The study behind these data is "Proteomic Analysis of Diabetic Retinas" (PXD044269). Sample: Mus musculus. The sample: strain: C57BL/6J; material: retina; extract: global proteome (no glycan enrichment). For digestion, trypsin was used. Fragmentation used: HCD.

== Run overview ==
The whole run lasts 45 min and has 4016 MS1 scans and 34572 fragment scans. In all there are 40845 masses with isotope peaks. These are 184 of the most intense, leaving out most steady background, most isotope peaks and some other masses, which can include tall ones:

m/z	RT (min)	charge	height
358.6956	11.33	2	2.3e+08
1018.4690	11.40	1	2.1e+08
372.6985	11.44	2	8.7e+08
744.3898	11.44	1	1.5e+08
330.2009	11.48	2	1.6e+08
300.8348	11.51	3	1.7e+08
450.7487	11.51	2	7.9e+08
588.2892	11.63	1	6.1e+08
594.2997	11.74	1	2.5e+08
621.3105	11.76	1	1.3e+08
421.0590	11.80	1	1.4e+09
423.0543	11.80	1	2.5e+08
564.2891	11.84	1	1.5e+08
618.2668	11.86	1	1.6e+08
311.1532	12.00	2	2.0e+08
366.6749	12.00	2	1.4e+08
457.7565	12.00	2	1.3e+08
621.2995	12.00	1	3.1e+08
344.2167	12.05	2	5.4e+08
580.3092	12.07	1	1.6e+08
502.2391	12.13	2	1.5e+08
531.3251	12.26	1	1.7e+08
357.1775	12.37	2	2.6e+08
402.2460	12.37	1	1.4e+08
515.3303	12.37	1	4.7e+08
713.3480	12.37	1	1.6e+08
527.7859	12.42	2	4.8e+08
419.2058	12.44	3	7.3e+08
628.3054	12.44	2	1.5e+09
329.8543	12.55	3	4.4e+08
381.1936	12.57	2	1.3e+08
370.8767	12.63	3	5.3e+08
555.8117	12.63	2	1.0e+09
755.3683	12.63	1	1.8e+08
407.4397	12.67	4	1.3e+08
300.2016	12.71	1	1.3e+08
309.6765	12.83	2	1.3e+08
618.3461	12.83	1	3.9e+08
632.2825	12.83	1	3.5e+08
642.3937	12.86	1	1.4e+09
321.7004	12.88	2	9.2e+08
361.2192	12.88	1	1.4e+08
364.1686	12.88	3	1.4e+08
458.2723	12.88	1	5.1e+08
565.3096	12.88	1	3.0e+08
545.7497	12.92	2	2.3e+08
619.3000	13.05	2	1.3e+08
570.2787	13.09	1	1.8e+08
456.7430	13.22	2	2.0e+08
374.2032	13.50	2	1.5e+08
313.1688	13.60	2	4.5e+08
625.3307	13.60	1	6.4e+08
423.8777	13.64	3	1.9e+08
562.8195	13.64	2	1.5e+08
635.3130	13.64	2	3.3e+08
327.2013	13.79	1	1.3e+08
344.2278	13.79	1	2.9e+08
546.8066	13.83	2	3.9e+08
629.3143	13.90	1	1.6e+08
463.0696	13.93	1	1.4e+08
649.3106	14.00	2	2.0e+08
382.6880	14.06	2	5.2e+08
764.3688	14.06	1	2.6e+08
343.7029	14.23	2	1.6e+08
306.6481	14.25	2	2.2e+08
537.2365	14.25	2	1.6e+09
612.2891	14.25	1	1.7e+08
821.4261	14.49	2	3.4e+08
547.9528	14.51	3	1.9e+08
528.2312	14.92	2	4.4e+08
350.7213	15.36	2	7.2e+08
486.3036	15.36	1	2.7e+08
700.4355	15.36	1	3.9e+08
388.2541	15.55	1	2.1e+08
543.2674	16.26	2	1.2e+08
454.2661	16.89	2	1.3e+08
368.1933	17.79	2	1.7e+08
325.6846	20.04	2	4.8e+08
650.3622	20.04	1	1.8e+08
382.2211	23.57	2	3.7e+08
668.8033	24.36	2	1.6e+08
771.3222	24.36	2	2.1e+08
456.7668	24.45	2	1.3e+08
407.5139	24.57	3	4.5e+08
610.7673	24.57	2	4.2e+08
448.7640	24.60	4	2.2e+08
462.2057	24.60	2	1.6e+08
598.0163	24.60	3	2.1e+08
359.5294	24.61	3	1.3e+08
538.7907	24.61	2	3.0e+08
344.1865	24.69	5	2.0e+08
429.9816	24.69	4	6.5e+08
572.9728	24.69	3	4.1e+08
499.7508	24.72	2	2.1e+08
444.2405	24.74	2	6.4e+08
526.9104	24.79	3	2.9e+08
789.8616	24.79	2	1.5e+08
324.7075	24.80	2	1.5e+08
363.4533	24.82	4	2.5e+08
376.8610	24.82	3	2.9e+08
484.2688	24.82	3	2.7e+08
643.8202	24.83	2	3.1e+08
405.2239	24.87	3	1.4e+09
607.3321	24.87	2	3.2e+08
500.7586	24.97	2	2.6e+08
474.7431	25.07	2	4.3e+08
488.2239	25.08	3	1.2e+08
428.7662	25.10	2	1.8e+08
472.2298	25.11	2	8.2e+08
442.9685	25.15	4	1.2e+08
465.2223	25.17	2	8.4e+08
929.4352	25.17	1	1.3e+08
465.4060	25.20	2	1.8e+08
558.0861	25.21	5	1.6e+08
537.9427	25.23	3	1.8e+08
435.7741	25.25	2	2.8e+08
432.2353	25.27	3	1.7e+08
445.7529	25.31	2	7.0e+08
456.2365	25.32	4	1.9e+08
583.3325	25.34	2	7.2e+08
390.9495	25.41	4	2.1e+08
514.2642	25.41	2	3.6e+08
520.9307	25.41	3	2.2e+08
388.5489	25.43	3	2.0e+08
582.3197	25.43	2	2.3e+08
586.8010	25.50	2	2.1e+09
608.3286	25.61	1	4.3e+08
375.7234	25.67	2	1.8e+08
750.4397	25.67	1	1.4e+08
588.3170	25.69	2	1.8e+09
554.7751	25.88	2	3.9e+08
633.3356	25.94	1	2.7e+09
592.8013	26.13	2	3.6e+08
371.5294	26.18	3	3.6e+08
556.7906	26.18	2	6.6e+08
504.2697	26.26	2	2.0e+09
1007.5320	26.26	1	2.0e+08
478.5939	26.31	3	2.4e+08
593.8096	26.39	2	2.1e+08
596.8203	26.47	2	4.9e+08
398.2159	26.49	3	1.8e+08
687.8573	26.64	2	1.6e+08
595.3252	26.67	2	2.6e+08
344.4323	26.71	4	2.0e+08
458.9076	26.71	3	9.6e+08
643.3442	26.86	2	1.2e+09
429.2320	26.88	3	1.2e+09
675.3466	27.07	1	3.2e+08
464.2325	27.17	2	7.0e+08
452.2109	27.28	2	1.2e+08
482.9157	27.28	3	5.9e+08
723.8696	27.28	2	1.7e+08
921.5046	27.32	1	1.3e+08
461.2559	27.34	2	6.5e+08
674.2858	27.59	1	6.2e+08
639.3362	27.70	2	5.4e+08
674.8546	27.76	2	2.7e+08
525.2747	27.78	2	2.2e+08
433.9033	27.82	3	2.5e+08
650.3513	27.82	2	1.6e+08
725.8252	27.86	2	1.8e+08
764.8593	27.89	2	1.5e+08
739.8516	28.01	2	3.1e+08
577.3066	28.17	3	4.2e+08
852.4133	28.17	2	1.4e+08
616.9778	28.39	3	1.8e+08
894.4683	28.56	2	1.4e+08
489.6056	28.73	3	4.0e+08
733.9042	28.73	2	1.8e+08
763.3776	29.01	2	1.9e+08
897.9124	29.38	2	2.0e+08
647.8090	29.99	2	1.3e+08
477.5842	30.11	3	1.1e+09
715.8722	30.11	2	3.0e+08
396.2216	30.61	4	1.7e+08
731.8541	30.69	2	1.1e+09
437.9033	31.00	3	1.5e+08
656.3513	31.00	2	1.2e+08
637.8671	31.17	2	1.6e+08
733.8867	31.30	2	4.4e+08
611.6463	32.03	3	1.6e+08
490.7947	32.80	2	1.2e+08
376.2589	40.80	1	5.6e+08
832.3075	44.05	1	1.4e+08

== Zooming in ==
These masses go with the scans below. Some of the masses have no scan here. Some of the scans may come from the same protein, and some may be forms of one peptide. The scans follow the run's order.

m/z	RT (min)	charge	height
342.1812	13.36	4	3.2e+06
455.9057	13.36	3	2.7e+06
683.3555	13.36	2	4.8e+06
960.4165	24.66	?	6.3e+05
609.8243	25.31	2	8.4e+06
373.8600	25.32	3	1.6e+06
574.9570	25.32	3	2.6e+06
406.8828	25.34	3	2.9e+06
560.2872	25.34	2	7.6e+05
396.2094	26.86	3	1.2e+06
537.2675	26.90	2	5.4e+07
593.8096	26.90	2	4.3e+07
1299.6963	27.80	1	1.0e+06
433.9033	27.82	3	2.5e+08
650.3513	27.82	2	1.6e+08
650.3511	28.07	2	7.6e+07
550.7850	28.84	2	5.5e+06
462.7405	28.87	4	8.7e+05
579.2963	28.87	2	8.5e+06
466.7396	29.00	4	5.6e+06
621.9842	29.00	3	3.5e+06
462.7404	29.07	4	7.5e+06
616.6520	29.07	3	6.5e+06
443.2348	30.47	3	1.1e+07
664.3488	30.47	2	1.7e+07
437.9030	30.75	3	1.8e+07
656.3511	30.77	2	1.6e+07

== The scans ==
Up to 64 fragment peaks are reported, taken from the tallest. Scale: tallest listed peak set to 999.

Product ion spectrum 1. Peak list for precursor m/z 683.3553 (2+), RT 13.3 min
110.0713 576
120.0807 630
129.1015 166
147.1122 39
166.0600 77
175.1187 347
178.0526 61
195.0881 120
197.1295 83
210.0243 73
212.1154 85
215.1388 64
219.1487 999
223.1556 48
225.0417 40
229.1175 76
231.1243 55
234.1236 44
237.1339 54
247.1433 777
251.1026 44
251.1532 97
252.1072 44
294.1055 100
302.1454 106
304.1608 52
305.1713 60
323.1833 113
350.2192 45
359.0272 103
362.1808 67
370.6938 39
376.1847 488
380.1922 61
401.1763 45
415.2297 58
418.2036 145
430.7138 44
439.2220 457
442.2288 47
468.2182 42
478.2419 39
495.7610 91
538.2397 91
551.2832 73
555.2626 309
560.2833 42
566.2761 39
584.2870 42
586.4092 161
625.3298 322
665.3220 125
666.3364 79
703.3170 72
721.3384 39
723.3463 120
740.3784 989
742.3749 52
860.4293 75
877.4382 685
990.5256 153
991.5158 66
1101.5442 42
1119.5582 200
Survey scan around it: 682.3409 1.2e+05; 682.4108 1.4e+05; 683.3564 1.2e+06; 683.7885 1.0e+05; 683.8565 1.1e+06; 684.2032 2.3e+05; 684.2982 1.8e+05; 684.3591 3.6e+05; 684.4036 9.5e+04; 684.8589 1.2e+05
Proposed peptide: FVEIHGKHNER
ID confidence: 0.99
Fragment assignments:
219.1487: a_2
740.3784: y_6
247.1433: b_2
877.4382: y_7
120.0807: imm(F)
110.0713: imm(H)
376.1847: b_3
439.2220: y_7++
175.1187: y_1
555.2626: y_4
1119.5582: y_9
990.5256: y_8
418.2036: y_3
195.0881: int(HG)
723.3463: y_6-NH3
323.1833: int(HGK)
495.7610: y_8++
538.2397: y_4-NH3
666.3364: y_5-NH3
229.1175: int(VE)
551.2832: y_9-H2O++
362.1808: y_6-NH3++
380.1922: int(EIH)
304.1608: y_2
401.1763: y_3-NH3
252.1072: int(HN)
1101.5442: y_9-H2O
560.2833: y_9++
370.6938: y_6++

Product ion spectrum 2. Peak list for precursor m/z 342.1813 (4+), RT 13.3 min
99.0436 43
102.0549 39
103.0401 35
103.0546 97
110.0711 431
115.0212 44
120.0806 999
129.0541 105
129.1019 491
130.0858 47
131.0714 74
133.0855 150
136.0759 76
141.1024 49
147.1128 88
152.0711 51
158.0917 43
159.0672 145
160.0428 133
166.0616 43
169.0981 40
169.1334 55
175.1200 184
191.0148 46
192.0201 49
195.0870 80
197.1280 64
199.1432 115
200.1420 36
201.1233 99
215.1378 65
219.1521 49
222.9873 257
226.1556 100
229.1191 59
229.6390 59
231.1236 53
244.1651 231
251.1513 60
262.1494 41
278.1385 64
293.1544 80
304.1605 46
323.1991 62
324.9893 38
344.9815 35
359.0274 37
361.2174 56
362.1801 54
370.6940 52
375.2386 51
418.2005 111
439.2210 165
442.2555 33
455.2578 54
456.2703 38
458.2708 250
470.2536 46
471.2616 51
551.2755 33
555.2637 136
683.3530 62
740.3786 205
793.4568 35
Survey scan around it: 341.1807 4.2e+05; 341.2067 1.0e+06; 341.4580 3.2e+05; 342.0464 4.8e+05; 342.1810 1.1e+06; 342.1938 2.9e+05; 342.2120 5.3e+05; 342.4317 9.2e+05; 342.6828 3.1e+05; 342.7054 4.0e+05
Same neutral mass as scan 1, at another charge and at about the same time. The peaks in common include that scan's y_1, y_2, y_3, y_4, y_6, y_6++ and y_7++.
Proposed peptide: FVEIHGKHNER
ID confidence: 0.99
Fragment assignments:
120.0806: imm(F)
110.0711: imm(H)
740.3786: y_6
175.1200: y_1
439.2210: y_7++
555.2637: y_4
418.2005: y_3
201.1233: int(VE-CO)
293.1544: y_7+++
195.0870: int(HG)
278.1385: y_4++
683.3530: b_6
251.1513: int(IH)
229.1191: int(VE)
362.1801: y_6-NH3++
370.6940: y_6++
471.2616: b_4-H2O
219.1521: a_2
304.1605: y_2
158.0917: y_1-NH3
102.0549: imm(E)
551.2755: y_9-H2O++

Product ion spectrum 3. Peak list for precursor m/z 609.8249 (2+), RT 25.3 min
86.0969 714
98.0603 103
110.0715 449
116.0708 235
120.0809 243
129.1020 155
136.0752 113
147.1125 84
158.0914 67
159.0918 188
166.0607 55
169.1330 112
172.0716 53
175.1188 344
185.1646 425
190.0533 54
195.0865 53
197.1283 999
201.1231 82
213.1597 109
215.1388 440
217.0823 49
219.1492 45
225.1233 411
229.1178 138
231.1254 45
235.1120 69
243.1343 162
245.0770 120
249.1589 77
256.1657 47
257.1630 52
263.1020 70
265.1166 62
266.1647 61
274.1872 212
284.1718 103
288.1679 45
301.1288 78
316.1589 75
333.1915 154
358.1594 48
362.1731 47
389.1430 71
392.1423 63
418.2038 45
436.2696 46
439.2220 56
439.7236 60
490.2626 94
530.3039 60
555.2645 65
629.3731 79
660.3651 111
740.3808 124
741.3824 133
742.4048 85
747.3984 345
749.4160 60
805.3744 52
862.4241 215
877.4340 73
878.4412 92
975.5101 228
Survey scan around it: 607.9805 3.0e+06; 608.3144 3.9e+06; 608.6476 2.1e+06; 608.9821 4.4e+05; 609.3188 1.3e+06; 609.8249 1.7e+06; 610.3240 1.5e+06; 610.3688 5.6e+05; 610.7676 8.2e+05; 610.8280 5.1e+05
Relative to scan 1, this peptide measures about 147.06 Da lighter. The peaks in common include that scan's y_1, y_3, y_4, y_6, y_7 and y_7++. Shifted by that mass: that scan's b_3 to 229.1178 (b_2 here).
Proposed peptide: VEIHGKHNER
ID confidence: 0.70
Fragment assignments:
86.0969: imm(L/I)
110.0715: imm(H)
175.1188: y_1
229.1178: b_2
740.3808: y_6
201.1231: a_2
877.4340: y_7
158.0914: y_1-NH3
555.2645: y_4
439.7236: y_7++ isotope
439.2220: y_7++
418.2038: y_3

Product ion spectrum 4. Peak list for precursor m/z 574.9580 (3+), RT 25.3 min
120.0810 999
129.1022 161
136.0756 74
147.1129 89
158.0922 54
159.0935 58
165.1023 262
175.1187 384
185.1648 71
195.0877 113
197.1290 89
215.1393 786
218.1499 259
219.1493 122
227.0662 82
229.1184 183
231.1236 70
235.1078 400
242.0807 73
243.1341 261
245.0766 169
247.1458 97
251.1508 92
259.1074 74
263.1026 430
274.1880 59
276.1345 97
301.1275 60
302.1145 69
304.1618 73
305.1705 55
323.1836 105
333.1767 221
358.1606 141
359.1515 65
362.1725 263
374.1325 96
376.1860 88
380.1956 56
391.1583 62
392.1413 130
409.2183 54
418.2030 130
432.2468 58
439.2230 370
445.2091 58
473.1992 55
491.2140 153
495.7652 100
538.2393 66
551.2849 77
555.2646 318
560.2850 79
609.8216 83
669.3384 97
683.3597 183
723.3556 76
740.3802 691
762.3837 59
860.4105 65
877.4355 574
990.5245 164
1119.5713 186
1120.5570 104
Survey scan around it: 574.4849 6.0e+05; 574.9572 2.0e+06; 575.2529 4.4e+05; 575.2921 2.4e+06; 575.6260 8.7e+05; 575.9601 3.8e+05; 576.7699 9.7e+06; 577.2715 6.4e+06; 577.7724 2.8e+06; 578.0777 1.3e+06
Relative to scan 2, the neutral mass is about 357.16 Da heavier. Shared peaks include that scan's y_1, y_2, y_3, y_4, y_6 and y_7++.
Proposed peptide: LEDFVEIHGKHNER
ID confidence: 0.99
Fragment assignments:
120.0810: imm(F)
215.1393: a_2
740.3802: y_6
877.4355: y_7
263.1026: int(DF)
235.1078: int(DF-CO)
175.1187: y_1
439.2230: y_7++
555.2646: y_4
362.1725: int(DFV)
243.1341: b_2
333.1767: y_5-H2O++
1119.5713: y_9
683.3597: y_5
229.1184: int(VE)
245.0766: int(ED)
990.5245: y_8
491.2140: int(EDFV)
358.1606: b_3
418.2030: y_3
219.1493: int(FV-CO)
195.0877: int(HG)
323.1836: int(HGK)
495.7652: y_8++
247.1458: int(FV)
251.1508: int(IH)
376.1860: int(FVE)
609.8216: y_10++
227.0662: int(ED-H2O)
560.2850: y_9++
551.2849: y_9-H2O++
723.3556: y_6-NH3
304.1618: y_2
538.2393: y_4-NH3
860.4105: y_7-NH3
380.1956: int(EIH)
158.0922: y_1-NH3

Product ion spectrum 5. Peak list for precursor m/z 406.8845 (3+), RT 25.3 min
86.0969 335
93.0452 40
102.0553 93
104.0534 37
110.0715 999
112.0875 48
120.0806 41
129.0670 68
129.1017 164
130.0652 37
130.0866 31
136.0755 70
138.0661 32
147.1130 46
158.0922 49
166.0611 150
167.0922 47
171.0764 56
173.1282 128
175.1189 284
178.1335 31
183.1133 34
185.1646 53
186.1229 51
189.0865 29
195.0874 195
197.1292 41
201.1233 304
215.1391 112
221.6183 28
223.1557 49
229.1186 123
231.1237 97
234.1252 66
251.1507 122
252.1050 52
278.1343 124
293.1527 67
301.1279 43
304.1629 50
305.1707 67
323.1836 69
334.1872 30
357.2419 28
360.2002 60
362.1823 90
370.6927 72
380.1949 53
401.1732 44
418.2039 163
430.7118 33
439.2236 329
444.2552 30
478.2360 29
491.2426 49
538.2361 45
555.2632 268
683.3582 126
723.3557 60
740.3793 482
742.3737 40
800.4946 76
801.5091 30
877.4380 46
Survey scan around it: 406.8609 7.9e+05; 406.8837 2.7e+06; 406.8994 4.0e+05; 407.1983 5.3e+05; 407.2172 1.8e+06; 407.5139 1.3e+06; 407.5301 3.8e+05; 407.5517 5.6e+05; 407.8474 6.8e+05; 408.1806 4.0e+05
Relative to scan 1, this peptide measures about 147.06 Da lighter. The peaks in common include scan 1's y_1, y_2, y_3, y_4, y_6, y_6++, y_7 and y_7++. Moved by the same mass: that scan's b_3 to 229.1186 (b_2 here).
Proposed peptide: VEIHGKHNER
ID confidence: 0.99
Fragment assignments:
110.0715: imm(H)
740.3793: y_6
86.0969: imm(L/I)
439.2236: y_7++
201.1233: a_2
175.1189: y_1
555.2632: y_4
195.0874: int(HG)
418.2039: y_3
683.3582: y_5
278.1343: y_4++
229.1186: b_2
251.1507: int(IH)
102.0553: imm(E)
362.1823: y_6-NH3++
370.6927: y_6++
323.1836: int(HGK)
293.1527: y_7+++
723.3557: y_6-NH3
380.1949: int(EIH)
186.1229: int(GK)
304.1629: y_2
223.1557: int(IH-CO)
158.0922: y_1-NH3
112.0875: imm(R-NH3)
167.0922: int(HG-CO)
877.4380: y_7
538.2361: y_4-NH3
401.1732: y_3-NH3
430.7118: y_7-NH3++

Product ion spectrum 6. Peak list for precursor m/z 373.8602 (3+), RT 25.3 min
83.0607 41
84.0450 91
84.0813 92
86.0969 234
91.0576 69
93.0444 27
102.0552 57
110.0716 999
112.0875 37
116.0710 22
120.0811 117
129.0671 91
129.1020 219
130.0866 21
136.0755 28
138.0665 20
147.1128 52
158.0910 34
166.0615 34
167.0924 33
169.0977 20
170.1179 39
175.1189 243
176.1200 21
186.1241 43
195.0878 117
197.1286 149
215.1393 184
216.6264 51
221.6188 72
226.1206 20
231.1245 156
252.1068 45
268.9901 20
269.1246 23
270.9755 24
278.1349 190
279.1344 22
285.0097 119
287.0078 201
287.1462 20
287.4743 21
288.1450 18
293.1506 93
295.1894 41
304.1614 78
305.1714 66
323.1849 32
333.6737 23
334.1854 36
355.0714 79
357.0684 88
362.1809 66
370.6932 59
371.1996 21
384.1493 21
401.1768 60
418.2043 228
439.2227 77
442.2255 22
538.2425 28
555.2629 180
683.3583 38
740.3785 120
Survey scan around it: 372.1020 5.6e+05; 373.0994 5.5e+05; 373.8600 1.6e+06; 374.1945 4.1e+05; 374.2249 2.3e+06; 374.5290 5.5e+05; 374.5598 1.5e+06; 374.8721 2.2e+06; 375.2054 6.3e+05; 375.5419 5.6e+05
Against scan 5, the neutral mass is about 99.07 Da lighter. The two peak together, so the shorter may have broken off the longer in the ion source. Shared peaks include scan 5's y_3, y_4, y_4++, y_5, y_6, y_6++, y_7++ and y_7+++.
Proposed peptide: EIHGKHNER
ID confidence: 0.99
Fragment assignments:
110.0716: imm(H)
175.1189: y_1
86.0969: imm(L/I)
418.2043: y_3
278.1349: y_4++
215.1393: a_2
555.2629: y_4
740.3785: y_6
195.0878: int(HG)
293.1506: y_7+++
84.0813: imm(K-NH3)
84.0450: imm(E-H2O)
304.1614: y_2
439.2227: y_7++
362.1809: b_3-H2O
401.1768: y_3-NH3
370.6932: y_6++
102.0552: a_1
252.1068: int(HN)
186.1241: int(GK)
683.3583: y_5
112.0875: imm(R-NH3)
158.0910: y_1-NH3
167.0924: int(HG-CO)
323.1849: int(HGK)
176.1200: y_1 isotope

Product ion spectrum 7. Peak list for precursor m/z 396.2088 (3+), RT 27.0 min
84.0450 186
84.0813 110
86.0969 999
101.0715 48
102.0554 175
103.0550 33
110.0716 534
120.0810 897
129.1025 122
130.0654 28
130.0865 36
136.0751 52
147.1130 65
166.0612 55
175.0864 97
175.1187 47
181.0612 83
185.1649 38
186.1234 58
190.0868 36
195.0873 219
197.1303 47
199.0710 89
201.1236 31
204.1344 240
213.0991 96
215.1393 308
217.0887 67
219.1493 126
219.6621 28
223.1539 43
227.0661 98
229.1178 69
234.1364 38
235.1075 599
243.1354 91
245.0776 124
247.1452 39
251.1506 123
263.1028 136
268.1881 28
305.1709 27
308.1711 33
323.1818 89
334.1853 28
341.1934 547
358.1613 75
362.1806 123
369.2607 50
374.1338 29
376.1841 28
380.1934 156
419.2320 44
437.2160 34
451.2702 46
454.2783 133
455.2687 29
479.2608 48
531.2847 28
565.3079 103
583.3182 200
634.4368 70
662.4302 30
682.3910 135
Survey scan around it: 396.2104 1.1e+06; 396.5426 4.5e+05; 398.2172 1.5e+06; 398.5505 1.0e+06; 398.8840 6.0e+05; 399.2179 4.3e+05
Relative to scan 4, this peptide measures about 536.25 Da lighter. Shared peaks include scan 4's b_2 and b_3. Moved by the same mass: scan 4's y_5 to 147.1130 (y_1 here), y_6 to 204.1344 (y_2 here), y_7 to 341.1934 (y_3 here), y_8 to 454.2783 (y_4 here), y_9 to 583.3182 (y_5 here).
Proposed peptide: LEDFVEIHGK
ID confidence: 0.99
Fragment assignments:
86.0969: imm(L/I)
120.0810: imm(F)
235.1075: int(DF-CO)
341.1934: y_3
110.0716: imm(H)
215.1393: a_2
204.1344: y_2
195.0873: int(HG)
583.3182: y_5
84.0450: imm(E-H2O)
102.0554: imm(E)
380.1934: int(EIH)
263.1028: int(DF)
682.3910: y_6
454.2783: y_4
219.1493: int(FV-CO)
245.0776: int(ED)
362.1806: int(EIH-H2O)
251.1506: int(IH)
129.1025: y_1-H2O
84.0813: imm(K-NH3)
565.3079: y_5-H2O
227.0661: int(ED-H2O)
243.1354: b_2
323.1818: y_3-H2O
358.1613: b_3
229.1178: int(VE)
147.1130: y_1
186.1234: y_2-H2O
479.2608: int(VEIH)
223.1539: int(IH-CO)
247.1452: int(FV)
130.0865: y_1-NH3
437.2160: int(EIHG)
308.1711: int(IHG)
201.1236: int(VE-CO)
376.1841: int(FVE)

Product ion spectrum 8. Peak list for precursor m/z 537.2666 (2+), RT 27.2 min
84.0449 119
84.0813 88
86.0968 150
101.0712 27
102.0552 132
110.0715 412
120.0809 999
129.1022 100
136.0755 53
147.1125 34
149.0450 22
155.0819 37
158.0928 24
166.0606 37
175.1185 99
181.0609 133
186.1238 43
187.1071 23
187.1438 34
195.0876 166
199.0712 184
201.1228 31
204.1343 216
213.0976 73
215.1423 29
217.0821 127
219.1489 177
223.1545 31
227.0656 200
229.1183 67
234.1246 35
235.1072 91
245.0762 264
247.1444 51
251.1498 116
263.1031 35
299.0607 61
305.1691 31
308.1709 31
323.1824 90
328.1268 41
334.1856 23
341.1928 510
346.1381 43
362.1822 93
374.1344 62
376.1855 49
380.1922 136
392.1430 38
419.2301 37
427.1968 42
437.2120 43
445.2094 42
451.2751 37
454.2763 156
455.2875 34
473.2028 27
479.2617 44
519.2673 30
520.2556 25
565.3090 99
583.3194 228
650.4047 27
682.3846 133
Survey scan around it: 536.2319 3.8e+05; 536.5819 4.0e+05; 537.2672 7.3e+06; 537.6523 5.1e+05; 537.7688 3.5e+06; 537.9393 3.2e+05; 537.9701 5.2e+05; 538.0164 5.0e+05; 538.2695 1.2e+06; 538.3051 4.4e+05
Compared with scan 7, the neutral mass is about 113.09 Da lighter. Recurring here: scan 7's y_1, y_2, y_3, y_4, y_5 and y_6. Moved by the same mass: that scan's b_3 to 245.0762 (b_2 here).
Proposed peptide: EDFVEIHGK
ID confidence: 0.99
Fragment assignments:
120.0809: imm(F)
341.1928: y_3
110.0715: imm(H)
245.0762: b_2
583.3194: y_5
204.1343: y_2
227.0656: b_2-H2O
219.1489: int(FV-CO)
195.0876: int(HG)
454.2763: y_4
86.0968: imm(L/I)
380.1922: int(EIH)
682.3846: y_6
102.0552: a_1
217.0821: a_2
84.0449: imm(E-H2O)
251.1498: int(IH)
129.1022: y_1-H2O
565.3090: y_5-H2O
362.1822: int(EIH-H2O)
235.1072: int(DF-CO)
323.1824: y_3-H2O
84.0813: imm(K-NH3)
229.1183: int(VE)
374.1344: b_3-H2O
247.1444: int(FV)
376.1855: int(FVE)
479.2617: int(VEIH)
437.2120: int(EIHG)
186.1238: y_2-H2O
392.1430: b_3
263.1031: int(DF)
147.1125: y_1
201.1228: int(VE-CO)
308.1709: int(IHG)
223.1545: int(IH-CO)
473.2028: b_4-H2O
187.1071: y_2-NH3

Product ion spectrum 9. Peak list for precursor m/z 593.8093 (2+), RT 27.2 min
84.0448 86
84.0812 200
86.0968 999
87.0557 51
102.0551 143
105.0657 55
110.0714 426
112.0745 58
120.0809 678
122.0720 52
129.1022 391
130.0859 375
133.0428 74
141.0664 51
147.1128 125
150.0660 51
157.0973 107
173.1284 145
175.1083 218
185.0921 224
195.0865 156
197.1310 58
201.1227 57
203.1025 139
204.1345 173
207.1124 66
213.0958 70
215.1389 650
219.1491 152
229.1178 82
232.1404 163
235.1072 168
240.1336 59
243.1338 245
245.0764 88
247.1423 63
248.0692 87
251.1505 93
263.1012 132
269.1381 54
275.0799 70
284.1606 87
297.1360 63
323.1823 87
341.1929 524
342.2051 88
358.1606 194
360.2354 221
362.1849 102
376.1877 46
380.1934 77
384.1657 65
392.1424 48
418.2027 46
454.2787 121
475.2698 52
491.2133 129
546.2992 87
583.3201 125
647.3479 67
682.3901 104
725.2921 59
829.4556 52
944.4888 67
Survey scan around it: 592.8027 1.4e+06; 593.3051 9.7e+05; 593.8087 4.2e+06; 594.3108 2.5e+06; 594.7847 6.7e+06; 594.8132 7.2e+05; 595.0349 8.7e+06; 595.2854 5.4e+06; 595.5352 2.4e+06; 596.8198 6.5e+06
Same neutral mass as scan 7, in a different charge state and at about the same time. Shared peaks include scan 7's b_2, b_3, y_1, y_2, y_3, y_4, y_5 and y_6.
Proposed peptide: LEDFVEIHGK
ID confidence: 0.99
Fragment assignments:
86.0968: imm(L/I)
120.0809: imm(F)
215.1389: a_2
341.1929: y_3
110.0714: imm(H)
129.1022: y_1-H2O
130.0859: y_1-NH3
243.1338: b_2
84.0812: imm(K-NH3)
358.1606: b_3
204.1345: y_2
235.1072: int(DF-CO)
195.0865: int(HG)
219.1491: int(FV-CO)
102.0551: imm(E)
263.1012: int(DF)
491.2133: int(EDFV)
583.3201: y_5
147.1128: y_1
454.2787: y_4
682.3901: y_6
362.1849: int(EIH-H2O)
251.1505: int(IH)
245.0764: int(ED)
342.2051: int(VEI)
323.1823: y_3-H2O
84.0448: imm(E-H2O)
229.1178: int(VE)
380.1934: int(EIH)
944.4888: y_8
247.1423: int(FV)
201.1227: int(VE-CO)
829.4556: y_7
392.1424: int(EDF)
376.1877: int(FVE)

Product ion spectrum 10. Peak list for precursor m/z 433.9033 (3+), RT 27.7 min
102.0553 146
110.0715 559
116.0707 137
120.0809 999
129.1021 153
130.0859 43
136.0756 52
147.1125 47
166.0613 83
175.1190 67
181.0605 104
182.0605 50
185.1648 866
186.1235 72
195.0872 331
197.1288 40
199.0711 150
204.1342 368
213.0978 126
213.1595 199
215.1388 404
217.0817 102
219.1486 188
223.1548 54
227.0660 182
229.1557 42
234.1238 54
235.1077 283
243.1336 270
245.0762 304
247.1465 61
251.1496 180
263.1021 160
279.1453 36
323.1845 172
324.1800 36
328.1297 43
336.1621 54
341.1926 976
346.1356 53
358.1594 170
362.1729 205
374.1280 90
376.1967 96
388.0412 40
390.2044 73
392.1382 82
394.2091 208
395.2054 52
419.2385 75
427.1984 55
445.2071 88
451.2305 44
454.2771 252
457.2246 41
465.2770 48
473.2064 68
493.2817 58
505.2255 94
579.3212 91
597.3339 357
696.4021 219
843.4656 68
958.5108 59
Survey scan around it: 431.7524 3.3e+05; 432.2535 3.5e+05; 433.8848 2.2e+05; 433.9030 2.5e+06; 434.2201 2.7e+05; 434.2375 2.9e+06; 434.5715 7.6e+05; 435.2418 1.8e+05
Compared with scan 7, this peptide measures about 113.08 Da heavier. Shared peaks include scan 7's y_1, y_2, y_3 and y_4. Moved by the same mass: scan 7's y_5 to 696.4021 (y_6 here).
Proposed peptide: VLEDFVE[+14.0157]IHGK
ID confidence: 0.90
Fragment assignments:
120.0809: imm(F)
341.1926: y_3
185.1648: a_2
110.0715: imm(H)
215.1388: int(LE-CO)
204.1342: y_2
597.3339: y_5
195.0872: int(HG)
245.0762: int(ED)
235.1077: int(DF-CO)
243.1336: int(LE)
454.2771: y_4
696.4021: y_6
394.2091: int(E[+14.0157]IH)
362.1729: int(DFV)
213.1595: b_2
227.0660: int(ED-H2O)
251.1496: int(IH)
323.1845: y_3-H2O
358.1594: int(LED)
263.1021: int(DF)
129.1021: y_1-H2O
102.0553: imm(E)
217.0817: int(ED-CO)
376.1967: int(E[+14.0157]IH-H2O)
505.2255: int(LEDF)
579.3212: y_5-H2O
390.2044: int(FVE[+14.0157])
186.1235: y_2-H2O
843.4656: y_7
223.1548: int(IH-CO)
147.1125: y_1
451.2305: int(E[+14.0157]IHG)
130.0859: y_1-NH3
457.2246: b_4

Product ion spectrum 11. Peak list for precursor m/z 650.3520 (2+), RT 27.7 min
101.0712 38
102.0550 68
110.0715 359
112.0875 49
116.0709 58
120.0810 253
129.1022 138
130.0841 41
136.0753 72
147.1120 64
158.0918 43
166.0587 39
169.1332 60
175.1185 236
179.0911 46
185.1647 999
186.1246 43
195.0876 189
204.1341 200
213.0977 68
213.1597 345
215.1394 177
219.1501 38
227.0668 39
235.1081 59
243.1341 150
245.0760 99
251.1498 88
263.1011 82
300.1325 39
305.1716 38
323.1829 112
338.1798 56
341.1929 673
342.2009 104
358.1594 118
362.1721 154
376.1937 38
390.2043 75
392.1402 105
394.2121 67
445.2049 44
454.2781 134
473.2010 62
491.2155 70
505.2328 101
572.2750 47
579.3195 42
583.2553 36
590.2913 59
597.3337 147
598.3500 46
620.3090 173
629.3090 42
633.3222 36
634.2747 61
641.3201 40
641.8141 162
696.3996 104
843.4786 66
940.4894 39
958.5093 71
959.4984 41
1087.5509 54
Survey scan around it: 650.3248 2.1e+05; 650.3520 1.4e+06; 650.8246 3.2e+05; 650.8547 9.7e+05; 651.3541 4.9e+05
Same neutral mass as scan 10, at another charge and at about the same time. Shared peaks include that scan's b_2, y_1, y_2, y_3, y_4, y_5, y_6 and y_7.
Proposed peptide: VLEDFVE[+14.0157]IHGK
ID confidence: 0.90
Fragment assignments:
185.1647: a_2
341.1929: y_3
110.0715: imm(H)
213.1597: b_2
120.0810: imm(F)
204.1341: y_2
195.0876: int(HG)
215.1394: int(LE-CO)
362.1721: int(DFV)
243.1341: int(LE)
597.3337: y_5
129.1022: y_1-H2O
454.2781: y_4
358.1594: int(LED)
323.1829: y_3-H2O
342.2009: b_3
696.3996: y_6
505.2328: int(LEDF)
245.0760: int(ED)
251.1498: int(IH)
263.1011: int(DF)
390.2043: int(FVE[+14.0157])
958.5093: y_8
491.2155: int(EDFV)
102.0550: imm(E)
843.4786: y_7
147.1120: y_1
235.1081: int(DF-CO)
1087.5509: y_9
186.1246: y_2-H2O
579.3195: y_5-H2O
130.0841: y_1-NH3
959.4984: b_8
227.0668: int(ED-H2O)
940.4894: y_8-H2O

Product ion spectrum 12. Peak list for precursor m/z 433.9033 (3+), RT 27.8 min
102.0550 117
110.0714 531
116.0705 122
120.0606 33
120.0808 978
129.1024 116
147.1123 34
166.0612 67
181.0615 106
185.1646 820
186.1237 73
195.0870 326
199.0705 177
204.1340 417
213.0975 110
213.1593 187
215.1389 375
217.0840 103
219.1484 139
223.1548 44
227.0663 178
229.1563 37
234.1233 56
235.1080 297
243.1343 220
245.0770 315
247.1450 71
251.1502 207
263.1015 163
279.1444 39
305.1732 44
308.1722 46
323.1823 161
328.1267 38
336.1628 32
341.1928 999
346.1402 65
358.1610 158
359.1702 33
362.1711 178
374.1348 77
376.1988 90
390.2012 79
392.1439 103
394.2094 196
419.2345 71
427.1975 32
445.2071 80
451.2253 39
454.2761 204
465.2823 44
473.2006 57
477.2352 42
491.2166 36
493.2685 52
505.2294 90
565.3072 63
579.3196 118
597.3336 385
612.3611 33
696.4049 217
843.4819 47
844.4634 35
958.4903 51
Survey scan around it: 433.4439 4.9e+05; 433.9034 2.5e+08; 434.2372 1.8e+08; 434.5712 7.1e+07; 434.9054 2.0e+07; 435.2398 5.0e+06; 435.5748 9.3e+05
The same precursor as scan 10 and at about the same time. Recurring here: that scan's b_2, y_1, y_2, y_3, y_4, y_5 and y_6.
Proposed peptide: VLEDFVE[+14.0157]IHGK
ID confidence: 0.90
Fragment assignments:
341.1928: y_3
120.0808: imm(F)
185.1646: a_2
110.0714: imm(H)
204.1340: y_2
597.3336: y_5
215.1389: int(LE-CO)
195.0870: int(HG)
245.0770: int(ED)
235.1080: int(DF-CO)
243.1343: int(LE)
696.4049: y_6
251.1502: int(IH)
454.2761: y_4
394.2094: int(E[+14.0157]IH)
213.1593: b_2
227.0663: int(ED-H2O)
362.1711: int(DFV)
263.1015: int(DF)
323.1823: y_3-H2O
358.1610: int(LED)
219.1484: int(FV-CO)
579.3196: y_5-H2O
102.0550: imm(E)
129.1024: y_1-H2O
392.1439: int(EDF)
376.1988: int(E[+14.0157]IH-H2O)
505.2294: int(LEDF)
390.2012: int(FVE[+14.0157])
374.1348: int(EDF-H2O)
186.1237: y_2-H2O
247.1450: int(FV)
958.4903: y_8
308.1722: int(IHG)
223.1548: int(IH-CO)
147.1123: y_1

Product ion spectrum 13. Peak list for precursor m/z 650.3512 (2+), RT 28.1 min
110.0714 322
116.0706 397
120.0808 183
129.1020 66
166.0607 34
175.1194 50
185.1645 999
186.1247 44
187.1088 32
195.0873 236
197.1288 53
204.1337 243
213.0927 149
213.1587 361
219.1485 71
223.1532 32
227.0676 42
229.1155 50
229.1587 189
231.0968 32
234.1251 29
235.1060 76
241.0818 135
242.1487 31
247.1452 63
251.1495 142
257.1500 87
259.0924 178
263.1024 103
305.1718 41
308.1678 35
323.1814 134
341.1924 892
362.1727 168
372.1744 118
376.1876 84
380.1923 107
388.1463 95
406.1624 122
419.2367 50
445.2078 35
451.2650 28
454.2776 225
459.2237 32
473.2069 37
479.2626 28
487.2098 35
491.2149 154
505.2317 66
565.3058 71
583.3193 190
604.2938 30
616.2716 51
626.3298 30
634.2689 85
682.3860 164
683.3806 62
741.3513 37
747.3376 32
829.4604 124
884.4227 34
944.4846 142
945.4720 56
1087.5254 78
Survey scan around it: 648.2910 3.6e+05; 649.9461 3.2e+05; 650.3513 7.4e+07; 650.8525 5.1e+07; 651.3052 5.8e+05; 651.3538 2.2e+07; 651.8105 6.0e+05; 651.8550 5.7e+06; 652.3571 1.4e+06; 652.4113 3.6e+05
Same neutral mass as scan 10, at another charge and at about the same time. A modification may sit on another residue here, which would move the fragments between the two sites. Recurring here: scan 10's b_2, y_2, y_3 and y_4.
Proposed peptide: VLE[+14.0157]DFVEIHGK
ID confidence: 0.90
Fragment assignments:
185.1645: a_2
341.1924: y_3
213.1587: b_2
110.0714: imm(H)
204.1337: y_2
195.0873: int(HG)
454.2776: y_4
583.3193: y_5
120.0808: imm(F)
259.0924: int(E[+14.0157]D)
362.1727: int(DFV)
682.3860: y_6
491.2149: int(DFVE)
251.1495: int(IH)
944.4846: y_8
241.0818: int(E[+14.0157]D-H2O)
323.1814: y_3-H2O
829.4604: y_7
406.1624: int(E[+14.0157]DF)
372.1744: int(LE[+14.0157]D)
380.1923: int(EIH)
263.1024: int(DF)
388.1463: int(E[+14.0157]DF-H2O)
257.1500: int(LE[+14.0157])
376.1876: int(FVE)
1087.5254: y_9
235.1060: int(DF-CO)
219.1485: int(FV-CO)
565.3058: y_5-H2O
505.2317: int(E[+14.0157]DFV)
129.1020: y_1-H2O
247.1452: int(FV)
229.1155: int(VE)
186.1247: y_2-H2O
231.0968: int(E[+14.0157]D-CO)
187.1088: y_2-NH3
223.1532: int(IH-CO)
479.2626: int(VEIH)

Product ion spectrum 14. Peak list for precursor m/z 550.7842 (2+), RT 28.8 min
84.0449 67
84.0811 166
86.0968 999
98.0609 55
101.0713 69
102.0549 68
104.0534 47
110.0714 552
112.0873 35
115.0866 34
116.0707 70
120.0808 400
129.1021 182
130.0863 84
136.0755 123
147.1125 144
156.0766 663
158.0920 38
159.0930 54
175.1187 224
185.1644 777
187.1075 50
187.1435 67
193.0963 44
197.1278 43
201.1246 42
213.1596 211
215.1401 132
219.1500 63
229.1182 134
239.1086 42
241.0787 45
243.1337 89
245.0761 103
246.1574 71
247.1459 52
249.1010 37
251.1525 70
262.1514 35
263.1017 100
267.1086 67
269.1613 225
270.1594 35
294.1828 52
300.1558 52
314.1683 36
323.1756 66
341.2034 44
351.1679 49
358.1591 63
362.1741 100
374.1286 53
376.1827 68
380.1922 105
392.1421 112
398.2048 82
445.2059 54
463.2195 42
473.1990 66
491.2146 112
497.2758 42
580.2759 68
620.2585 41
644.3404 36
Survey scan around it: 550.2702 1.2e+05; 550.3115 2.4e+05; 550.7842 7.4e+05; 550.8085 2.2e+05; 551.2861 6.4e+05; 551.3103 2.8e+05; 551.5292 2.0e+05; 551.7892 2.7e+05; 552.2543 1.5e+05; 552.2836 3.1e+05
Against scan 10, the neutral mass is about 199.13 Da lighter. The peaks in common include scan 10's b_2. Shifted by that mass: scan 10's y_5 to 398.2048 (y_3 here), y_6 to 497.2758 (y_4 here), y_7 to 644.3404 (y_5 here).
Proposed peptide: VLEDFVEIH
ID confidence: 0.99
Fragment assignments:
86.0968: imm(L/I)
185.1644: a_2
156.0766: y_1
110.0714: imm(H)
120.0808: imm(F)
269.1613: y_2
213.1596: b_2
229.1182: int(VE)
215.1401: int(LE-CO)
491.2146: int(EDFV)
380.1922: y_6++
245.0761: int(ED)
263.1017: int(DF)
362.1741: int(DFV)
243.1337: int(LE)
398.2048: y_3
251.1525: y_2-H2O
102.0549: imm(E)
84.0449: imm(E-H2O)
358.1591: int(LED)
219.1500: int(FV-CO)
247.1459: int(FV)
497.2758: y_4
201.1246: int(VE-CO)
644.3404: y_5

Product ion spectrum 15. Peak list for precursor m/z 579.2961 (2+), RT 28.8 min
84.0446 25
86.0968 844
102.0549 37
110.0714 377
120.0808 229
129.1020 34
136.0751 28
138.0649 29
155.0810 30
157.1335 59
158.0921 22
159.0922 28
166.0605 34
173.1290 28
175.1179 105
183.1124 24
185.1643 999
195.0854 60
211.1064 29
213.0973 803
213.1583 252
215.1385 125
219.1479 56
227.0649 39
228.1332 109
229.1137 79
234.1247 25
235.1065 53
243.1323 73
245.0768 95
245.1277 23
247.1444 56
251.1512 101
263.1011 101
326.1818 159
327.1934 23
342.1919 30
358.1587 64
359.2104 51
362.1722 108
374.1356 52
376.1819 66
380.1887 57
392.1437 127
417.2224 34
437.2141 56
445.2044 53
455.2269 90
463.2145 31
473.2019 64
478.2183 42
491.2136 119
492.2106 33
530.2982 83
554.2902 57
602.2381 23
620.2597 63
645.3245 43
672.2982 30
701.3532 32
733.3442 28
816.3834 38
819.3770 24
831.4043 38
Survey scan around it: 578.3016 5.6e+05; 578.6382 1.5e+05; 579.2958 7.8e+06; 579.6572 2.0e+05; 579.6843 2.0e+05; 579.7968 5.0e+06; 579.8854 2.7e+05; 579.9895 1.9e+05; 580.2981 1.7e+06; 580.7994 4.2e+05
Compared with scan 14, the neutral mass is about 57.02 Da heavier. The two peak together, so the shorter may have broken off the longer in the ion source. Shared peaks include scan 14's b_2. Moved by the same mass: scan 14's y_1 to 213.0973 (y_2 here), y_2 to 326.1818 (y_3 here), y_3 to 455.2269 (y_4 here), y_4 to 554.2902 (y_5 here), y_5 to 701.3532 (y_6 here).
Proposed peptide: VLEDFVEIHG
ID confidence: 0.99
Fragment assignments:
185.1643: a_2
86.0968: imm(L/I)
213.0973: y_2
110.0714: imm(H)
213.1583: b_2
120.0808: imm(F)
326.1818: y_3
392.1437: int(EDF)
215.1385: int(LE-CO)
491.2136: int(EDFV)
251.1512: int(IH)
263.1011: int(DF)
245.0768: int(ED)
455.2269: y_4
243.1323: int(LE)
376.1819: int(FVE)
358.1587: int(LED)
195.0854: y_2-H2O
554.2902: y_5
380.1887: int(EIH)
437.2141: y_4-H2O
247.1444: int(FV)
219.1479: int(FV-CO)
235.1065: int(DF-CO)
374.1356: int(EDF-H2O)
227.0649: int(ED-H2O)
816.3834: y_7
102.0549: imm(E)
701.3532: y_6
84.0446: imm(E-H2O)

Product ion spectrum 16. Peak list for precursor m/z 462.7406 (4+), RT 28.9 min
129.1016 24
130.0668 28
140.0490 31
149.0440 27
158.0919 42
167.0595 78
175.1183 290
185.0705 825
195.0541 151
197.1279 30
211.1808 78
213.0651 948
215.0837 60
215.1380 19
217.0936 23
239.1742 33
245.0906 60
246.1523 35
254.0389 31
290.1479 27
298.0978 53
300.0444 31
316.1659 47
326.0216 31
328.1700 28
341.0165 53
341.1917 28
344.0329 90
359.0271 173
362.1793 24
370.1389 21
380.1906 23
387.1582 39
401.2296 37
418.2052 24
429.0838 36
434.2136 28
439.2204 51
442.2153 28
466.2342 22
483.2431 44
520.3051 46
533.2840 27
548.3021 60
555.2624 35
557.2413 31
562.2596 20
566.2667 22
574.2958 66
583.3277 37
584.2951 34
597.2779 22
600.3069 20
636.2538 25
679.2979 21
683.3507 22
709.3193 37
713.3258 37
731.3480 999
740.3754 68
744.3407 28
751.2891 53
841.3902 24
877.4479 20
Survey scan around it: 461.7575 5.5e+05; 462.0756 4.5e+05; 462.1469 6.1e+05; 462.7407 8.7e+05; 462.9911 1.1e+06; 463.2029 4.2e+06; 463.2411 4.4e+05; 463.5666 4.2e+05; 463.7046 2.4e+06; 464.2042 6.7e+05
Proposed peptide: [+26.0157]-VLEDFVEIHGKHNER
ID confidence: 0.40
Fragment assignments:
175.1183: y_1
211.1808: a_2
740.3754: y_6
574.2958: b_10-H2O++
439.2204: y_7++
483.2431: b_4
158.0919: y_1-NH3
555.2624: y_4
239.1742: b_2
418.2052: y_3
362.1793: y_6-NH3++
683.3507: y_5
877.4479: y_7

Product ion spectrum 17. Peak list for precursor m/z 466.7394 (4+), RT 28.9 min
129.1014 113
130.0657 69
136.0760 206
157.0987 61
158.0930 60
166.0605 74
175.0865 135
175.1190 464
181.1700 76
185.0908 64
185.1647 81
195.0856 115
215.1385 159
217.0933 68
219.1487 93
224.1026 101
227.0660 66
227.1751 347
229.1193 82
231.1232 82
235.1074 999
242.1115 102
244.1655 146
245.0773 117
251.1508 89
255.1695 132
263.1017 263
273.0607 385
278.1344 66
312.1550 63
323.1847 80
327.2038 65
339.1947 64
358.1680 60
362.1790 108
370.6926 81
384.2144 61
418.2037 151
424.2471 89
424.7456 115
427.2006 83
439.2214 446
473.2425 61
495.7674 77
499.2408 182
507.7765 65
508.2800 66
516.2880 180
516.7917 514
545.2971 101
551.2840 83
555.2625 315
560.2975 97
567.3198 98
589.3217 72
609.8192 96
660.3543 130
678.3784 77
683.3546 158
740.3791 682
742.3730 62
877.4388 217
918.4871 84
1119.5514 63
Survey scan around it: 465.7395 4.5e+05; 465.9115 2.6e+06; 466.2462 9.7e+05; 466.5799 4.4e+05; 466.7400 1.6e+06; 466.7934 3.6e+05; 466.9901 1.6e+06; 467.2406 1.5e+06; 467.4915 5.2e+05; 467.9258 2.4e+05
Compared with scan 4, the neutral mass is about 141.08 Da heavier. The peaks in common include scan 4's y_4, y_5, y_6, y_7, y_7++, y_8++, y_9 and y_10++. Moved by the same mass: scan 4's b_2 to 384.2144 (b_3 here), b_3 to 499.2408 (b_4 here).
Proposed peptide: [+42.0106]-VLEDFVEIHGKHNER
ID confidence: 0.85
Fragment assignments:
740.3791: y_6
175.1190: y_1
439.2214: y_7++
227.1751: a_2
555.2625: y_4
877.4388: y_7
499.2408: b_4
683.3546: y_5
418.2037: y_3
255.1695: b_2
362.1790: y_6-NH3++
609.8192: y_10++
551.2840: y_9-H2O++
370.6926: y_6++
323.1847: int(HGK)
495.7674: y_8++
278.1344: y_4++
1119.5514: y_9
384.2144: b_3
158.0930: y_1-NH3

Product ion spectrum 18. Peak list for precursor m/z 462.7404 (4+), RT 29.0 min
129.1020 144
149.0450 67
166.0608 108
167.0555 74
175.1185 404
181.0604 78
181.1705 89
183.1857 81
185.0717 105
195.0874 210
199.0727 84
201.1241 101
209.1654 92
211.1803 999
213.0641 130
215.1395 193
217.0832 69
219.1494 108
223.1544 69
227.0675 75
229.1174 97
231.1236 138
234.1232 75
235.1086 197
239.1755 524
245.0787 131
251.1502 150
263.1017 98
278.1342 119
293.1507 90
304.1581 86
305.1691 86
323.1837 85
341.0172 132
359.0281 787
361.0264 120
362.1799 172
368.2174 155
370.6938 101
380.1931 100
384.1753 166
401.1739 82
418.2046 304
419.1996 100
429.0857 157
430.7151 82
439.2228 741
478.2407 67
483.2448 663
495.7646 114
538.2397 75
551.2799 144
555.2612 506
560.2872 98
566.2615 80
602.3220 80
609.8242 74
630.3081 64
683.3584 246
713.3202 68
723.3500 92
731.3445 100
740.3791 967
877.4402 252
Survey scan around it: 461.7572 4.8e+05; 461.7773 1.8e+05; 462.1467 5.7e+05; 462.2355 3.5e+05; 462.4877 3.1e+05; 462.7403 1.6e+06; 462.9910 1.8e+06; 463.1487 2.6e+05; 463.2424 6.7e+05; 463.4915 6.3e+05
Against scan 17, this peptide measures about 16.00 Da lighter. Recurring here: scan 17's y_4++, y_5, y_6, y_6++, y_7, y_7++, y_8++ and y_10++. Moved by the same mass: that scan's b_2 to 239.1755, b_3 to 368.2174, b_4 to 483.2448.
Proposed peptide: [+26.0157]-VLEDFVEIHGKHNER
ID confidence: 0.85
Fragment assignments:
211.1803: a_2
740.3791: y_6
439.2228: y_7++
483.2448: b_4
239.1755: b_2
555.2612: y_4
175.1185: y_1
418.2046: y_3
877.4402: y_7
683.3584: y_5
195.0874: int(HG)
235.1086: int(DF-CO)
362.1799: y_6-NH3++
368.2174: b_3
251.1502: int(IH)
551.2799: y_9-H2O++
245.0787: int(ED)
278.1342: y_4++
495.7646: y_8++
370.6938: y_6++
201.1241: int(VE-CO)
380.1931: int(EIH)
263.1017: int(DF)
560.2872: y_9++
229.1174: int(VE)
723.3500: y_6-NH3
293.1507: y_7+++
304.1581: y_2
323.1837: int(HGK)
401.1739: y_3-NH3
602.3220: a_5
538.2397: y_4-NH3
227.0675: int(ED-H2O)
609.8242: y_10++
223.1544: int(IH-CO)
217.0832: int(ED-CO)
630.3081: b_5

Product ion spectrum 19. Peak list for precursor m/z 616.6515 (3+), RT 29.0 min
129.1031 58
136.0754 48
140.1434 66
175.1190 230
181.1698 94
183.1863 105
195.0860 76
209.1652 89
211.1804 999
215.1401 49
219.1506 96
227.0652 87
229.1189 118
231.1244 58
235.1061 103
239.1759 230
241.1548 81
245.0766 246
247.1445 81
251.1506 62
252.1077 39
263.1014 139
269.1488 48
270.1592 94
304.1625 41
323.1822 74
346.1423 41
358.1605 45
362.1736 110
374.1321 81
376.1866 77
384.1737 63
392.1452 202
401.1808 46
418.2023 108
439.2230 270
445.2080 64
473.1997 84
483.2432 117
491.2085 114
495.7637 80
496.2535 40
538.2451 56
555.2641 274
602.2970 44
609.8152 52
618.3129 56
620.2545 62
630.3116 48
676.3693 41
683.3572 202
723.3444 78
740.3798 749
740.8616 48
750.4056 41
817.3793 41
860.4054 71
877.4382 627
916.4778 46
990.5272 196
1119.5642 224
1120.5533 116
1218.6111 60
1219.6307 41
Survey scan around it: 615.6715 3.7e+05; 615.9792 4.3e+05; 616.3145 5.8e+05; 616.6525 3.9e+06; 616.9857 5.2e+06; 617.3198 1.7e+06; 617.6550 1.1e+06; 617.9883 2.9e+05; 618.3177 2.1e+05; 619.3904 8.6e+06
The same neutral mass as scan 18, at another charge and at about the same time. Shared peaks include that scan's y_3, y_4, y_5, y_6, y_7, y_7++, y_8++ and y_10++.
Proposed peptide: [+26.0157]-VLEDFVEIHGKHNER
ID confidence: 0.85
Fragment assignments:
211.1804: a_2
740.3798: y_6
877.4382: y_7
555.2641: y_4
439.2230: y_7++
245.0766: int(ED)
175.1190: y_1
239.1759: b_2
1119.5642: y_9
392.1452: int(EDF)
683.3572: y_5
990.5272: y_8
263.1014: int(DF)
229.1189: int(VE)
483.2432: b_4
362.1736: y_6-NH3++
418.2023: y_3
235.1061: int(DF-CO)
219.1506: int(FV-CO)
227.0652: int(ED-H2O)
247.1445: int(FV)
374.1321: int(EDF-H2O)
495.7637: y_8++
723.3444: y_6-NH3
376.1866: int(FVE)
195.0860: int(HG)
323.1822: int(HGK)
860.4054: y_7-NH3
251.1506: int(IH)
538.2451: y_4-NH3
609.8152: y_10++
630.3116: b_5
740.8616: y_12++
401.1808: y_3-NH3
358.1605: int(LED)
304.1625: y_2
252.1077: int(HN)

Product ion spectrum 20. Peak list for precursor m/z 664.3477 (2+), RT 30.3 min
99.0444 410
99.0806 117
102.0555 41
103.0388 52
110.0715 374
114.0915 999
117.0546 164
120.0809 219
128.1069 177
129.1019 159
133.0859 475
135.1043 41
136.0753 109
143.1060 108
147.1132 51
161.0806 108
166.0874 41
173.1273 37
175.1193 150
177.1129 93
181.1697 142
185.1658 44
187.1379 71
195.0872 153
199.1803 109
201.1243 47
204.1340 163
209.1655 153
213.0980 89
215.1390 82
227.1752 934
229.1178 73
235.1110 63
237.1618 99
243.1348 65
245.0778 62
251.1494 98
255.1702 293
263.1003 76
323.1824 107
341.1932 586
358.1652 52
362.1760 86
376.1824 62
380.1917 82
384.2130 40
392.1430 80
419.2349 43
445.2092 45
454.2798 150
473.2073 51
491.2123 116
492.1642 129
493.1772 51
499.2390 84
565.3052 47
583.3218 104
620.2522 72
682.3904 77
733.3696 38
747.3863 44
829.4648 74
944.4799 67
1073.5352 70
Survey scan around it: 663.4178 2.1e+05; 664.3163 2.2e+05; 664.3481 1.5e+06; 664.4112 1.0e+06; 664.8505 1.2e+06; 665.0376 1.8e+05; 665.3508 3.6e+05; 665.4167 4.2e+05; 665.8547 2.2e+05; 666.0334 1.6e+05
Relative to scan 17, this peptide measures about 536.25 Da lighter. The peaks in common include that scan's b_2, b_3 and b_4. Shifted by that mass: that scan's y_6 to 204.1340 (y_2 here), y_7 to 341.1932 (y_3 here).
Proposed peptide: [+42.0106]-VLEDFVEIHGK
ID confidence: 0.85
Fragment assignments:
114.0915: a_1
227.1752: a_2
341.1932: y_3
110.0715: imm(H)
255.1702: b_2
120.0809: imm(F)
204.1340: y_2
129.1019: y_1-H2O
195.0872: int(HG)
454.2798: y_4
491.2123: int(EDFV)
323.1824: y_3-H2O
583.3218: y_5
237.1618: b_2-H2O
251.1494: int(IH)
499.2390: b_4
380.1917: int(EIH)
215.1390: int(LE-CO)
392.1430: int(EDF)
682.3904: y_6
829.4648: y_7
229.1178: int(VE)
1073.5352: y_9
944.4799: y_8
243.1348: int(LE)
245.0778: int(ED)
147.1132: y_1
565.3052: y_5-H2O
201.1243: int(VE-CO)
102.0555: imm(E)
384.2130: b_3

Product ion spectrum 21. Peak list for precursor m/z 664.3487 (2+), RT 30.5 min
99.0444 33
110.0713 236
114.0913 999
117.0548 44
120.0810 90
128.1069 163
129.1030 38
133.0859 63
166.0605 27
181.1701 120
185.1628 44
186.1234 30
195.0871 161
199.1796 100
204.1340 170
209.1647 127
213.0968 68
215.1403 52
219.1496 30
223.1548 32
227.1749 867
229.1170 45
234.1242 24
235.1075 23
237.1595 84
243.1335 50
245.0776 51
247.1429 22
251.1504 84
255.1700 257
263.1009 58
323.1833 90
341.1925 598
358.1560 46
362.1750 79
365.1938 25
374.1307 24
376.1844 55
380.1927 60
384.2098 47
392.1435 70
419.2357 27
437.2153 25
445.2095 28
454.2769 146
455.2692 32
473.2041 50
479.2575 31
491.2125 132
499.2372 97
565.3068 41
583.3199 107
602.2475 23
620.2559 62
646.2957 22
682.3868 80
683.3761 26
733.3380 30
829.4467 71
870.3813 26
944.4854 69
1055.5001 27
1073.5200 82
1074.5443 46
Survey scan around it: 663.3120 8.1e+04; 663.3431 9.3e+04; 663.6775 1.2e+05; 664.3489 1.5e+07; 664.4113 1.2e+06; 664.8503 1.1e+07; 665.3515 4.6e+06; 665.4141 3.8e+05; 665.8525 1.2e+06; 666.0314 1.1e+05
The same precursor as scan 20 and at about the same time. Recurring here: scan 20's y_2, y_3, y_4, y_5, y_6, y_7, y_8 and y_9.
Proposed peptide: [+42.0106]-VLEDFVEIHGK
ID confidence: 0.85
Fragment assignments:
114.0913: a_1
227.1749: a_2
341.1925: y_3
255.1700: b_2
110.0713: imm(H)
204.1340: y_2
195.0871: int(HG)
454.2769: y_4
491.2125: int(EDFV)
583.3199: y_5
499.2372: b_4
323.1833: y_3-H2O
120.0810: imm(F)
251.1504: int(IH)
237.1595: b_2-H2O
1073.5200: y_9
682.3868: y_6
829.4467: y_7
392.1435: int(EDF)
944.4854: y_8
380.1927: int(EIH)
263.1009: int(DF)
376.1844: int(FVE)
215.1403: int(LE-CO)
245.0776: int(ED)
243.1335: int(LE)
384.2098: b_3
229.1170: int(VE)
565.3068: y_5-H2O
129.1030: y_1-H2O
223.1548: int(IH-CO)
479.2575: int(VEIH)
186.1234: y_2-H2O
219.1496: int(FV-CO)
1055.5001: y_9-H2O
437.2153: int(EIHG)
374.1307: int(EDF-H2O)
235.1075: int(DF-CO)
646.2957: b_5
247.1429: int(FV)

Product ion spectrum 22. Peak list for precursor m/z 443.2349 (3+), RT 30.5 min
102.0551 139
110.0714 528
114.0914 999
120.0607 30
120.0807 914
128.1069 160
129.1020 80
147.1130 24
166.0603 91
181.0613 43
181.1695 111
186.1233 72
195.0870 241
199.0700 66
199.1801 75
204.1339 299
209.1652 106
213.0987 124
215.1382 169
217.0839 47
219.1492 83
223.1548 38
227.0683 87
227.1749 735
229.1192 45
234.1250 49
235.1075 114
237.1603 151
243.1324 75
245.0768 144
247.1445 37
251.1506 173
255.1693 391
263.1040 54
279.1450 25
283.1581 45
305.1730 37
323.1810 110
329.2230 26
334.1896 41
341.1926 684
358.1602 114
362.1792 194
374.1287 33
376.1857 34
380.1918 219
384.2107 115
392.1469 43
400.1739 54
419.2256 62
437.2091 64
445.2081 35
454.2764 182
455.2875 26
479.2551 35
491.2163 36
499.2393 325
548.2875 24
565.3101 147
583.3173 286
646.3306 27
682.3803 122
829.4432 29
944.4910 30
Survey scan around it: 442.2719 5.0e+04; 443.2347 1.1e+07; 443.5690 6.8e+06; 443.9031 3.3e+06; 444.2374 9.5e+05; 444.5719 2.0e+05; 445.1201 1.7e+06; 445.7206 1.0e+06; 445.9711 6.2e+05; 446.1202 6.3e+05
Same neutral mass as scan 21, in a different charge state and at about the same time. Shared peaks include that scan's b_4, y_2, y_3, y_4, y_5, y_6, y_7 and y_8.
Proposed peptide: [+42.0106]-VLEDFVEIHGK
ID confidence: 0.90
Fragment assignments:
114.0914: a_1
120.0807: imm(F)
227.1749: a_2
341.1926: y_3
110.0714: imm(H)
255.1693: b_2
499.2393: b_4
204.1339: y_2
583.3173: y_5
195.0870: int(HG)
380.1918: int(EIH)
362.1792: int(EIH-H2O)
454.2764: y_4
251.1506: int(IH)
215.1382: int(LE-CO)
237.1603: b_2-H2O
565.3101: y_5-H2O
245.0768: int(ED)
102.0551: imm(E)
682.3803: y_6
384.2107: b_3
235.1075: int(DF-CO)
358.1602: int(LED)
323.1810: y_3-H2O
219.1492: int(FV-CO)
129.1020: y_1-H2O
243.1324: int(LE)
186.1233: y_2-H2O
263.1040: int(DF)
229.1192: int(VE)
283.1581: y_5-H2O++
392.1469: int(EDF)
223.1548: int(IH-CO)
247.1445: int(FV)
491.2163: int(EDFV)
376.1857: int(FVE)
944.4910: y_8
829.4432: y_7
147.1130: y_1

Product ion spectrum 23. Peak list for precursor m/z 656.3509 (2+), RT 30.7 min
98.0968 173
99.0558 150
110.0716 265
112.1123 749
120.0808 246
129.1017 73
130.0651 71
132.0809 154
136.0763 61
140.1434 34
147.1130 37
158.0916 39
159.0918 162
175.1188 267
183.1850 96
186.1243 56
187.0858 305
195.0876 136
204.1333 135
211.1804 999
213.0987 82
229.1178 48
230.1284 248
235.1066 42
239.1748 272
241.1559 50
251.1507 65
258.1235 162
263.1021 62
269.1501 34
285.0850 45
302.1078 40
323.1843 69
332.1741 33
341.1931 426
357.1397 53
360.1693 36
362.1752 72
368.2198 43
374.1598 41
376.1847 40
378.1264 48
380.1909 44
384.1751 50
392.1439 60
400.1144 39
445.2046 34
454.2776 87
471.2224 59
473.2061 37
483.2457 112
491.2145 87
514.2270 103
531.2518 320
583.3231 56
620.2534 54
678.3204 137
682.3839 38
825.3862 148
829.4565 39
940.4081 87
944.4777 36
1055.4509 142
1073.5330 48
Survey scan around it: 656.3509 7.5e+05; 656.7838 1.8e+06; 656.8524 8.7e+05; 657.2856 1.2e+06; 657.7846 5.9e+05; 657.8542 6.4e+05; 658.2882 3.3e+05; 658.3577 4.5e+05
Relative to scan 18, this peptide measures about 536.25 Da lighter. The peaks in common include scan 18's b_2, b_3 and b_4. Moved by the same mass: scan 18's y_5 to 147.1130 (y_1 here), y_6 to 204.1333 (y_2 here), y_7 to 341.1931 (y_3 here).
Proposed peptide: [+26.0157]-VLEDFVEIHGK
ID confidence: 0.85
Fragment assignments:
211.1804: a_2
341.1931: y_3
239.1748: b_2
110.0716: imm(H)
120.0808: imm(F)
98.0968: a_1
204.1333: y_2
483.2457: b_4
491.2145: int(EDFV)
454.2776: y_4
129.1017: y_1-H2O
323.1843: y_3-H2O
392.1439: int(EDF)
186.1243: y_2-H2O
583.3231: y_5
1073.5330: y_9
380.1909: int(EIH)
368.2198: b_3
376.1847: int(FVE)
829.4565: y_7
682.3839: y_6
147.1130: y_1
944.4777: y_8

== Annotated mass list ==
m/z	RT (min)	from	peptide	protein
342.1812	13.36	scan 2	FVEIHGKHNER	Cryaa
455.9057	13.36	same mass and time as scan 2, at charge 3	FVEIHGKHNER	Cryaa
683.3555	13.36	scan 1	FVEIHGKHNER	Cryaa
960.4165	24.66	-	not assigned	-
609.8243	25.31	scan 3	VEIHGKHNER (uncertain)	Cryaa, if the peptide is right
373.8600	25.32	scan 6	EIHGKHNER	Cryaa
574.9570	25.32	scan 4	LEDFVEIHGKHNER	Cryaa
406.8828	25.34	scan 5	VEIHGKHNER	Cryaa
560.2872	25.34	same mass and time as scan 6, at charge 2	EIHGKHNER	Cryaa
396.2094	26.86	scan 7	LEDFVEIHGK	Cryaa
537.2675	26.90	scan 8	EDFVEIHGK	Cryaa
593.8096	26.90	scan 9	LEDFVEIHGK	Cryaa
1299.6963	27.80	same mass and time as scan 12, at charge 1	VLEDFVE[+14.0157]IHGK	Cryaa
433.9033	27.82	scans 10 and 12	VLEDFVE[+14.0157]IHGK	Cryaa
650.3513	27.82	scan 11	VLEDFVE[+14.0157]IHGK	Cryaa
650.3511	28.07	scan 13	VLE[+14.0157]DFVEIHGK	Cryaa
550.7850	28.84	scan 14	VLEDFVEIH	Cryaa
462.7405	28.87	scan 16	[+26.0157]-VLEDFVEIHGKHNER (only a guess)	Cryaa, if the peptide is right
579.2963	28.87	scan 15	VLEDFVEIHG	Cryaa
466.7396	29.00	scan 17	[+42.0106]-VLEDFVEIHGKHNER	Cryaa
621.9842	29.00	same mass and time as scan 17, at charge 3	[+42.0106]-VLEDFVEIHGKHNER	Cryaa
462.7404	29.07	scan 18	[+26.0157]-VLEDFVEIHGKHNER	Cryaa
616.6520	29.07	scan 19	[+26.0157]-VLEDFVEIHGKHNER	Cryaa
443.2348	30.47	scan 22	[+42.0106]-VLEDFVEIHGK	Cryaa
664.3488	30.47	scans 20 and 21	[+42.0106]-VLEDFVEIHGK	Cryaa
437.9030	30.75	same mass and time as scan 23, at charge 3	[+26.0157]-VLEDFVEIHGK	Cryaa
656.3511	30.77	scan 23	[+26.0157]-VLEDFVEIHGK	Cryaa

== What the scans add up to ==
- Scans 1, 2, 4, 5, 6, 7, 8, 9, 10, 11, 12, 13, 14, 15, 17, 18, 19, 20, 21, 22 and 23: 10 peptides of Alpha-crystallin A chain (Cryaa, P24622). These scans cover residues 112-126 of its 196 residues. Scans 3 and 16 may belong here too.